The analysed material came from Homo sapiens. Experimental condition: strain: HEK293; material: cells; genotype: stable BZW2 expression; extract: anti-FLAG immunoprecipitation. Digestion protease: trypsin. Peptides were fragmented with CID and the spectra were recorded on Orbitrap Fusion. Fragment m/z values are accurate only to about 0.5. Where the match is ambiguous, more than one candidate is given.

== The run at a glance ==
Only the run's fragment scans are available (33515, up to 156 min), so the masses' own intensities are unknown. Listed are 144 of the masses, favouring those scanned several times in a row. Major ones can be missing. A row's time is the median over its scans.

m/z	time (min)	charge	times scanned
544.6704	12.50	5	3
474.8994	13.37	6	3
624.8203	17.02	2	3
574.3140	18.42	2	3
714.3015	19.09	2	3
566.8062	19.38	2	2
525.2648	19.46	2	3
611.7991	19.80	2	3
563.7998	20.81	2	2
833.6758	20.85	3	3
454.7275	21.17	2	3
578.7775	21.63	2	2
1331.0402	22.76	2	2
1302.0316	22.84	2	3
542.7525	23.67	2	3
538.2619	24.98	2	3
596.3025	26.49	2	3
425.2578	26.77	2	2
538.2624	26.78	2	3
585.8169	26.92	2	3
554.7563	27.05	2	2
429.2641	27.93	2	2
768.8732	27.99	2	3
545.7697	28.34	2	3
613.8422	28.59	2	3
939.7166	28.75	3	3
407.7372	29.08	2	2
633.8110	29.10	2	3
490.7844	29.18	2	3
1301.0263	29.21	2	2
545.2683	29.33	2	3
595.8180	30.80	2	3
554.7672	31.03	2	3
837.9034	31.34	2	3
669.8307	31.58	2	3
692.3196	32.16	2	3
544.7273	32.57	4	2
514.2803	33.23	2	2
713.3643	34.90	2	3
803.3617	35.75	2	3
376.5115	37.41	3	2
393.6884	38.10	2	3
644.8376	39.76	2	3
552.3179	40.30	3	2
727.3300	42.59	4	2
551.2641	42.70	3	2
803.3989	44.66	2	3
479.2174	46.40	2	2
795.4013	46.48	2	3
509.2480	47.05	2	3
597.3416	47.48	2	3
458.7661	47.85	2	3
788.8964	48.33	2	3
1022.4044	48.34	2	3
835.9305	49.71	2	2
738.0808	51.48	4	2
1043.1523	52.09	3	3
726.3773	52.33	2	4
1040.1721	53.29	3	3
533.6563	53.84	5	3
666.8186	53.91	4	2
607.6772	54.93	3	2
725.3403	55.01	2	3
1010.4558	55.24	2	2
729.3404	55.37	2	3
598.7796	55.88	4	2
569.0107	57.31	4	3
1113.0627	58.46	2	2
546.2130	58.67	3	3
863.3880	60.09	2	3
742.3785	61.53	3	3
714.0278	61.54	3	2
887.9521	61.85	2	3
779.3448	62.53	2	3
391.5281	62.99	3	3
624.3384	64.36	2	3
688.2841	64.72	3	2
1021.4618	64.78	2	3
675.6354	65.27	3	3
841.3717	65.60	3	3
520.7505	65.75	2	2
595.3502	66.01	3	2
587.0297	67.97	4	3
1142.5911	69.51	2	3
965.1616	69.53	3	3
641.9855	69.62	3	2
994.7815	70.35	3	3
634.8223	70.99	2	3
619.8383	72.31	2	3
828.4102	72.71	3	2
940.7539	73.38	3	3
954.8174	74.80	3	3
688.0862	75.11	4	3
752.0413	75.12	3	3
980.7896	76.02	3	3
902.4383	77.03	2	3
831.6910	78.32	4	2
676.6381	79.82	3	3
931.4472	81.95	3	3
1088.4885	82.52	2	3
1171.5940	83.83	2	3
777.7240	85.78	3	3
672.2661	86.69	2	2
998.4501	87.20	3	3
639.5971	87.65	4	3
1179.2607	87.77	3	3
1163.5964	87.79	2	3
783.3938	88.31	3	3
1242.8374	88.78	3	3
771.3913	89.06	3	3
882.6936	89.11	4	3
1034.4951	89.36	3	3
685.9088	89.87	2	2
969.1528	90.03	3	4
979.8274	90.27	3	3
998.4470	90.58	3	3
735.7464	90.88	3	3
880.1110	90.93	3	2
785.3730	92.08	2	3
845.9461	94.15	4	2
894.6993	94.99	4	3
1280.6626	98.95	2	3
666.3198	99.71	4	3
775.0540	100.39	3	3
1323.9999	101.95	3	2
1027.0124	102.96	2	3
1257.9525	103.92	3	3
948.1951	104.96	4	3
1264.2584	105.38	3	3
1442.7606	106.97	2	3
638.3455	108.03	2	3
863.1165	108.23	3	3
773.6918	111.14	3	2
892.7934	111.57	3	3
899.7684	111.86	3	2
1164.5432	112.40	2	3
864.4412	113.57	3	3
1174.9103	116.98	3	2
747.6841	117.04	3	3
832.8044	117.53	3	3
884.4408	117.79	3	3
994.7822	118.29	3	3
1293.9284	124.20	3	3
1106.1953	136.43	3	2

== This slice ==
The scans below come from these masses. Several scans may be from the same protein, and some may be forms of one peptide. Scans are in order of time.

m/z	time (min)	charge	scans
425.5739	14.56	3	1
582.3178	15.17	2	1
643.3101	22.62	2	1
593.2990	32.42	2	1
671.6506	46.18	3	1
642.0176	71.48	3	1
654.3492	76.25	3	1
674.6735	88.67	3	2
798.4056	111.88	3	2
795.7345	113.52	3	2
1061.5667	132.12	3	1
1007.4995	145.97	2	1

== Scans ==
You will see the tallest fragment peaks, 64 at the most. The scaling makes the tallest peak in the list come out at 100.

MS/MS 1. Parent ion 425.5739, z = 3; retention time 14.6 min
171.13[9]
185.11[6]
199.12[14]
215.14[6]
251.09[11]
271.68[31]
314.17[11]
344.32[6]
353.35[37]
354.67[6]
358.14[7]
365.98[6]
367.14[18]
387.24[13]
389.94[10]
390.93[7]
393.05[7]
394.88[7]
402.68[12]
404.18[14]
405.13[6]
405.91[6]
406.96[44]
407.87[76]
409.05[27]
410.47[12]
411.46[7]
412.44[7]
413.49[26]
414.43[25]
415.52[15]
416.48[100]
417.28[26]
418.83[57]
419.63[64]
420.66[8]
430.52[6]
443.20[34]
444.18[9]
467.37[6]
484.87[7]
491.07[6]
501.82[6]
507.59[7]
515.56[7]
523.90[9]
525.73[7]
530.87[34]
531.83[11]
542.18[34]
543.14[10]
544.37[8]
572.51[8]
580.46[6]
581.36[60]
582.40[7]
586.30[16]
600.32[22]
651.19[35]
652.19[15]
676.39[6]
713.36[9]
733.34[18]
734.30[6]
Peptide: ITK(+8)PDGIVEER(+10), secure
Peaks accounted for:
416.48	b8^2+
407.87	b8-H2O^2+
419.63	p-H2O^3+
581.36	y10^2+
530.87	y9^2+
542.18	y4
443.20	y3
271.68	y4^2+
733.34	b7
367.14	b7^2+
314.17	y2
543.14	y4 13C
444.18	y3 13C
215.14	b2
734.30	b7 13C
185.11	y1

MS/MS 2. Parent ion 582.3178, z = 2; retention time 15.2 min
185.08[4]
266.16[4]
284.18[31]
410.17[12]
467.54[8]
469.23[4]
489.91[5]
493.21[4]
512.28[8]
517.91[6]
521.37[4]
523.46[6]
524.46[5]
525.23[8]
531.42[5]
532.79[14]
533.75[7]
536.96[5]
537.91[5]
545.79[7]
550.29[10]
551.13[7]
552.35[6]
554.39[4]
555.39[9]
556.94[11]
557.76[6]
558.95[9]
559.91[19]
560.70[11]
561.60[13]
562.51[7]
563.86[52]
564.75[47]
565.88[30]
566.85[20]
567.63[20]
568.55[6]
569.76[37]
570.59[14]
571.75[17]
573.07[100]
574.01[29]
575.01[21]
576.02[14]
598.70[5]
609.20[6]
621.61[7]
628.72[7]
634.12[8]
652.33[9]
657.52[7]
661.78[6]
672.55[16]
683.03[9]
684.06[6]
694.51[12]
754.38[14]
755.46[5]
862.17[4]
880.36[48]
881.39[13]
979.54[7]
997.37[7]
Peptide: R(+10)QDLEVEVR(+10), secure
Peaks accounted for:
573.07	p-H2O^2+
880.36	b7
284.18	y2
754.38	y6
881.39	b7 13C
410.17	b3
652.33	b5
512.28	y4
997.37	y8
755.46	y6 13C
266.16	y2-H2O
185.08	y1

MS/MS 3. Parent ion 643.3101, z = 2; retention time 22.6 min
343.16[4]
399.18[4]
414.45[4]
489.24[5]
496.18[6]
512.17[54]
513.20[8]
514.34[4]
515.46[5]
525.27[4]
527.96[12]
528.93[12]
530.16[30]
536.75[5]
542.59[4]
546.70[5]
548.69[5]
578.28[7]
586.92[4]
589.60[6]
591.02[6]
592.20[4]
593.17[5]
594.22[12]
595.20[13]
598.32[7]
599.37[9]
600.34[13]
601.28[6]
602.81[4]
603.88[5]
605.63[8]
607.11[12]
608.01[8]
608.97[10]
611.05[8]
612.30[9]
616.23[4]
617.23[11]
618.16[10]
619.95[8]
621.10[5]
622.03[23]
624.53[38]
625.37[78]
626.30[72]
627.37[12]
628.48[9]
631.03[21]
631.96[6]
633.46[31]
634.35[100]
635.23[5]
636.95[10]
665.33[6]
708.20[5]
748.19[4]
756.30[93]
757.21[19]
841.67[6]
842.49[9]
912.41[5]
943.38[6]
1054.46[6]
Peptide: (carb)-GTQSIPNDSPAR, outside chance
Peaks accounted for:
634.35	p-H2O^2+
756.30	y7
512.17	b5-H2O
530.16	b5
757.21	y7 13C
943.38	b9
343.16	y3
399.18	b4-H2O

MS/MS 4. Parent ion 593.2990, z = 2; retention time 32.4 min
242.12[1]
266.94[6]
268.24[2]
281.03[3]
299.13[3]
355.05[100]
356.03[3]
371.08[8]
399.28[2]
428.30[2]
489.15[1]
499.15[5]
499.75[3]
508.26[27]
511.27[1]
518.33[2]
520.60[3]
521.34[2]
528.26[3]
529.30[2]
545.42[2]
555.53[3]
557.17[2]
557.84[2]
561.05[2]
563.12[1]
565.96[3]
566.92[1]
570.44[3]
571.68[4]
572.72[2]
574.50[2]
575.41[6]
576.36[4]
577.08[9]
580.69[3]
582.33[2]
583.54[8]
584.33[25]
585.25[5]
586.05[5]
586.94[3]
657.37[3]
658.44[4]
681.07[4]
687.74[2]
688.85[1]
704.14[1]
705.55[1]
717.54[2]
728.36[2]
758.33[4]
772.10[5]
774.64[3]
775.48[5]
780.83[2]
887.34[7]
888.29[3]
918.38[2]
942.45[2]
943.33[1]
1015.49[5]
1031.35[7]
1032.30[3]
Peptide: GIQETEEMLK(+8), secure
Peaks accounted for:
508.26	y8^2+
584.33	p-H2O^2+
1031.35	b9
887.34	y7
1015.49	y8
758.33	y6
658.44	b6
657.37	y5
528.26	y4
281.03	b3-H2O
888.29	y7 13C
299.13	b3
1032.30	b9 13C
399.28	y3

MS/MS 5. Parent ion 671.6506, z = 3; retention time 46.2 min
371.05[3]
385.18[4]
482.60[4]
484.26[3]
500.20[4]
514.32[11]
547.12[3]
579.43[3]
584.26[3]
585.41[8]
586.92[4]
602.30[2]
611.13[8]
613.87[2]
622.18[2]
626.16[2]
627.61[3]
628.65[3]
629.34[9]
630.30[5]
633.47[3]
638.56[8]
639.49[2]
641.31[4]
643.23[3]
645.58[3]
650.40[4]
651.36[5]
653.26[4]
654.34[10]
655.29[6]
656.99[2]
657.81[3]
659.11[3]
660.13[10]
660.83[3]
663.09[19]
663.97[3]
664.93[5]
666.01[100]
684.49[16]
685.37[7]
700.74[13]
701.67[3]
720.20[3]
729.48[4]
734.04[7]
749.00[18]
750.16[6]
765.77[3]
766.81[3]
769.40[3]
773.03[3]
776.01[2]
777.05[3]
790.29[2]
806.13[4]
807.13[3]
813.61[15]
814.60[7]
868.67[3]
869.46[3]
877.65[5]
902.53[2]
Peptide: QMQEEFQEHEAQLLSR(+10), secure
Peaks accounted for:
666.01	p-H2O^3+
749.00	y12^2+
684.49	y11^2+
813.61	y13^2+
629.34	y15^3+ or b5-NH3
611.13	y10^2+
585.41	b9-H2O^2+ or y14^3+
385.18	y3

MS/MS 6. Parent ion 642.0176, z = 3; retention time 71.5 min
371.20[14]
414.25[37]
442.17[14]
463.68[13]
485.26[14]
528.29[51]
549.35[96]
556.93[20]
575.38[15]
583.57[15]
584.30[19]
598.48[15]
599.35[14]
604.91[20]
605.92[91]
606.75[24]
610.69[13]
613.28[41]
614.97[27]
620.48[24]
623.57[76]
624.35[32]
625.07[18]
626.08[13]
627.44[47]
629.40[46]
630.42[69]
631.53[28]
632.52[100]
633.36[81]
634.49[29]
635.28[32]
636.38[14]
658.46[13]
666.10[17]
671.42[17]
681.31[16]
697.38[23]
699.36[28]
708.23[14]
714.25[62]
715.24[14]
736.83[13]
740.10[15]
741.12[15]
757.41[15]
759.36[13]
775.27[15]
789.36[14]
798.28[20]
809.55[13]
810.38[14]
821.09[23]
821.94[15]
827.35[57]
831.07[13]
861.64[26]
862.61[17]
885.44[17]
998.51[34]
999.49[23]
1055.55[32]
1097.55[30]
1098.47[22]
Peptide: VGATLTGVGELVLDNNSVR(+10), secure
Peaks accounted for:
549.35	b12^2+
605.92	b13^2+
714.25	y6
827.35	y7
613.28	y11^2+
414.25	y7^2+ or a5
998.51	b11
1097.55	b12
699.36	b8
821.09	b17^2+
999.49	b11 13C
1098.47	b12 13C
798.28	y15^2+
885.44	b10
681.31	b8-H2O
715.24	y6 13C
371.20	y3
442.17	b5
810.38	y7-NH3
485.26	y4
463.68	y8^2+

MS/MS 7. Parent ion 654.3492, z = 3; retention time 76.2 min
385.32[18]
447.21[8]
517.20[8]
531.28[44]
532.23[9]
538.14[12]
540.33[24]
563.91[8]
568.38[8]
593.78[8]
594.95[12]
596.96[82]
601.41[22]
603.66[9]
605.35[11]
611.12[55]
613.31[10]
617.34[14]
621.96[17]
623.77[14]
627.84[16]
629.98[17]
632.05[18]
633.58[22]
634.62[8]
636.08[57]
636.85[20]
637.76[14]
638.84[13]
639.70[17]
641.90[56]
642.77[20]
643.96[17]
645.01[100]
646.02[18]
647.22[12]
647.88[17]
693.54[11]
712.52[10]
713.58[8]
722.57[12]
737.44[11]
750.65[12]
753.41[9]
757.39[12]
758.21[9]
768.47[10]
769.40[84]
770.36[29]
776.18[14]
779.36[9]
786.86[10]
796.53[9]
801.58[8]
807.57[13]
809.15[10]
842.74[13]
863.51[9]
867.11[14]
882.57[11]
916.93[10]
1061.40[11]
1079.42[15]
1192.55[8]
Peptide: YAIC(cam)SALAASALPALVM(ox)SK(+8), probable
Peaks accounted for:
645.01	b13^2+
769.40	y7
596.96	b12^2+
531.28	b11-H2O^2+
770.36	y7 13C
540.33	b11^2+
601.41	y5
1079.42	b11
807.57	y16^2+
737.44	b15^2+
882.57	y8
786.86	b16^2+
779.36	b7
1192.55	b12

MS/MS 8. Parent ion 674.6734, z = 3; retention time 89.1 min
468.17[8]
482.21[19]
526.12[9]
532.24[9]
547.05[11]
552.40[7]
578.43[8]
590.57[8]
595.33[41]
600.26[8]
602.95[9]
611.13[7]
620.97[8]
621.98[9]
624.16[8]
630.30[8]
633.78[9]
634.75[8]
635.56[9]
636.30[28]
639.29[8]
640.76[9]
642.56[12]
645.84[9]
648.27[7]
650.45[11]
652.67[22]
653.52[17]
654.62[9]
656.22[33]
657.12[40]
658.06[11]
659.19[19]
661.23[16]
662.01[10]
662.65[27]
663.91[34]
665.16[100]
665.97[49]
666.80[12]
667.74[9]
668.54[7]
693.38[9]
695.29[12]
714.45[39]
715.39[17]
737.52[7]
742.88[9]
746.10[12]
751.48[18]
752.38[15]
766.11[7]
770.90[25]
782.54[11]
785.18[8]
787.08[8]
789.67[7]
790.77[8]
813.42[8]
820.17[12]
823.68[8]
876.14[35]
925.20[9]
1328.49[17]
Peptide: DGVFLYFEDNAGVIVNNK(+8), secure
Peaks accounted for:
665.16	b12^2+
595.33	y5
714.45	b13^2+
876.14	y15^2+
636.30	b11^2+
770.90	b14^2+
482.21	y4
751.48	y7
1328.49	b12
695.29	b6
746.10	y13^2+
532.24	b5
526.12	y10^2+

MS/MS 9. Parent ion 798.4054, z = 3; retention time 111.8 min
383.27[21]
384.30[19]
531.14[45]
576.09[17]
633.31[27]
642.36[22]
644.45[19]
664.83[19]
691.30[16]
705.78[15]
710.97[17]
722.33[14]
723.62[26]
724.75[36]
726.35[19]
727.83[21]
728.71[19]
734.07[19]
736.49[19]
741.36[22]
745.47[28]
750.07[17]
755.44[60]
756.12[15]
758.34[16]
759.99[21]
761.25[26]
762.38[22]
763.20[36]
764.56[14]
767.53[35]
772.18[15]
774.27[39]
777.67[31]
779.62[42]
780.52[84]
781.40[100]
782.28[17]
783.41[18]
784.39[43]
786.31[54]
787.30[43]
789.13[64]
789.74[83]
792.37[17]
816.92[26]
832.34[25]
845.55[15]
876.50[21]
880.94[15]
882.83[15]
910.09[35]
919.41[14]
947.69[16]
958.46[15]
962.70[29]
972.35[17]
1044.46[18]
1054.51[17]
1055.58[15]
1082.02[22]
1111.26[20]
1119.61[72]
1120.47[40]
Peptide: FFLEEIQLGEELLAQGEYEK(+8), probable
Peaks accounted for:
781.40	b13^2+
724.75	b12^2+
633.31	y5
816.92	b14^2+
761.25	y6
832.34	y7
576.09	y4
880.94	b15^2+

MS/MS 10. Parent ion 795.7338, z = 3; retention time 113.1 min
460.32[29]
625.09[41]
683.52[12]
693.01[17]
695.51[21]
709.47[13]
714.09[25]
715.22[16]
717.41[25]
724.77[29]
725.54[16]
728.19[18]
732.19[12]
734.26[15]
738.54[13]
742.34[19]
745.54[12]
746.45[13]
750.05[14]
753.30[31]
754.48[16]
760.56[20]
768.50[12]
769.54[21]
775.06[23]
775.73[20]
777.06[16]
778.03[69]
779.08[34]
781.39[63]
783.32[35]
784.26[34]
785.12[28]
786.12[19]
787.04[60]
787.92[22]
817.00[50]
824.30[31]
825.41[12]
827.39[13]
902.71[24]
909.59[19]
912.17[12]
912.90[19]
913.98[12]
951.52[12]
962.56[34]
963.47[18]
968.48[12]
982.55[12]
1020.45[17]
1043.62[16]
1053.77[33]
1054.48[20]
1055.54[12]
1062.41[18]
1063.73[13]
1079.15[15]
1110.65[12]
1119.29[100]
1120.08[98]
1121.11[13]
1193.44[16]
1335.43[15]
Relative to scan 9, this peptide measures about 8.01 Da lighter. Recurring here: that scan's b12^2+, b13^2+ and b14^2+. Moved by the same mass: scan 9's y5 to 625.09, y6 to 753.30, y7 to 824.30.
Peptide: FFLEEIQLGEELLAQGEYEK, probable
Peaks accounted for:
1119.29	y19^2+
781.39	b13^2+
817.00	b14^2+
625.09	y5
824.30	y7
753.30	y6
724.77	b12^2+
909.59	b16^2+
1020.45	b8
754.48	y6 13C
1335.43	b11
683.52	y12^2+
825.41	y7 13C

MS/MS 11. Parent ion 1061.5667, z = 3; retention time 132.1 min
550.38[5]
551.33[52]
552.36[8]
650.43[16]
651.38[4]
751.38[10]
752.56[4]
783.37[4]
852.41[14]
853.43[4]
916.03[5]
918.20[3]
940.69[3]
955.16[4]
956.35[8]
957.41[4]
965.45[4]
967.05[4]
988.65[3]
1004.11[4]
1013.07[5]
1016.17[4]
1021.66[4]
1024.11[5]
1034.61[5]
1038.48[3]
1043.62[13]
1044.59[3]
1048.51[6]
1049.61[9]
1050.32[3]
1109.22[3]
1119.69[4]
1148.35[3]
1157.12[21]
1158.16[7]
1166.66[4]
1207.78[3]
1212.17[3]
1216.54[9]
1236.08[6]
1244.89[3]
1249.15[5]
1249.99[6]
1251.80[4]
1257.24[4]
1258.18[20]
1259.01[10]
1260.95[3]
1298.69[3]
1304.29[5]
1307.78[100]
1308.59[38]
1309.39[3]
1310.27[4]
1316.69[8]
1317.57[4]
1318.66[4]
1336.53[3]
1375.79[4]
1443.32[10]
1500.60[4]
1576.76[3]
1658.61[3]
Peptide: STLLSNLAGVYSEVAAYEFTTLTTVPGVIR(+10), probable
Peaks accounted for:
1307.78	b25-H2O^2+
551.33	y5
1157.12	b22-H2O^2+
1258.18	b24-H2O^2+
650.43	y6
852.41	y8
751.38	y7
1443.32	b28^2+
1216.54	b23^2+
1049.61	y10-NH3
1316.69	b25^2+
956.35	b10
552.36	y5 13C
1048.51	y10-H2O
853.43	y8 13C
651.38	y6 13C
957.41	b10 13C
1119.69	b11
1318.66	b13-NH3
965.45	y9
752.56	y7 13C
783.37	b8-NH3
1576.76	b16

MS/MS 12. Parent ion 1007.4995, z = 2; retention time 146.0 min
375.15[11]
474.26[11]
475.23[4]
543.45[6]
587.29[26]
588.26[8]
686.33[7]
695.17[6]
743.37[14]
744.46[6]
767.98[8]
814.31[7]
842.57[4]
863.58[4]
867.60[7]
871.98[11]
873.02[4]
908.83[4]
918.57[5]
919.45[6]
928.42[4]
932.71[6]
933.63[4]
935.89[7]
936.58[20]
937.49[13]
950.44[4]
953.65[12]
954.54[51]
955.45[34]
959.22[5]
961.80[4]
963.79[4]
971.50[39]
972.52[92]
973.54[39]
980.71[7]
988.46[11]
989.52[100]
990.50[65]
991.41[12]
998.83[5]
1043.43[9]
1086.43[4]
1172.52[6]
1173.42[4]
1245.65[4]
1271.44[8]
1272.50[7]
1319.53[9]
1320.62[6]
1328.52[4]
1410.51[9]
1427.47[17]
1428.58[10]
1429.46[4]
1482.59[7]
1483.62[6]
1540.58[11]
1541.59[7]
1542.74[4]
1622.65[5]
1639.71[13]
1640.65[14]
Relative to scan 8, this peptide measures about 8.01 Da lighter. Shared peaks include that scan's b6 and b12. Shifted by that mass, divided by the ion's charge: that scan's y4 to 474.26, y5 to 587.29, y7 to 743.37, y15^2+ to 871.98.
Peptide: DGVFLYFEDNAGVIVNNK, secure
Peaks accounted for:
971.50	b8
587.29	y5
1427.47	b13
743.37	y7
1640.65	b15 13C
1639.71	b15
1540.58	b14
375.15	y3
474.26	y4
871.98	y15^2+
1428.58	b13 13C
1319.53	y12
1043.43	y10
1410.51	b13-NH3
1271.44	b11
588.26	y5 13C
1272.50	b11 13C
1482.59	y13
1541.59	b14 13C
686.33	y6
1320.62	y12 13C
1483.62	y13 13C
744.46	y7 13C
695.17	b6
1172.52	y11
1622.65	b15-NH3
1086.43	b9
1173.42	y11 13C
1328.52	b12
475.23	y4 13C
928.42	y9

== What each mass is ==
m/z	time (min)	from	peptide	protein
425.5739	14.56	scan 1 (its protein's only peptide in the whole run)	ITK(+8)PDGIVEER(+10)	HAX1 (rests on one peptide)
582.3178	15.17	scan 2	R(+10)QDLEVEVR(+10)	ESYT2
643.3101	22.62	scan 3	(carb)-GTQSIPNDSPAR (only a guess)	COPRS, if the peptide is right
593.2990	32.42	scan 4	GIQETEEMLK(+8)	MUL1
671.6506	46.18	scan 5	QMQEEFQEHEAQLLSR(+10)	MUL1
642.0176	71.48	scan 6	VGATLTGVGELVLDNNSVR(+10)	MUL1
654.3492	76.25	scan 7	YAIC(cam)SALAASALPALVM(ox)SK(+8)	RPL4
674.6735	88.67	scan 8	DGVFLYFEDNAGVIVNNK(+8)	RPL23
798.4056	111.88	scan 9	FFLEEIQLGEELLAQGEYEK(+8)	TOMM20
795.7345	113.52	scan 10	FFLEEIQLGEELLAQGEYEK	TOMM20
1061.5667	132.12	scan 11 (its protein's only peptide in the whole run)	STLLSNLAGVYSEVAAYEFTTLTTVPGVIR(+10)	DRG1 (rests on one peptide)
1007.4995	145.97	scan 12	DGVFLYFEDNAGVIVNNK	RPL23

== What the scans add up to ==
- Scans 4, 5 and 6: 3 peptides of Mitochondrial ubiquitin ligase activator of NFKB 1 (MUL1, Q969V5). These scans cover residues 181-209 and 274-289 of its 352 residues.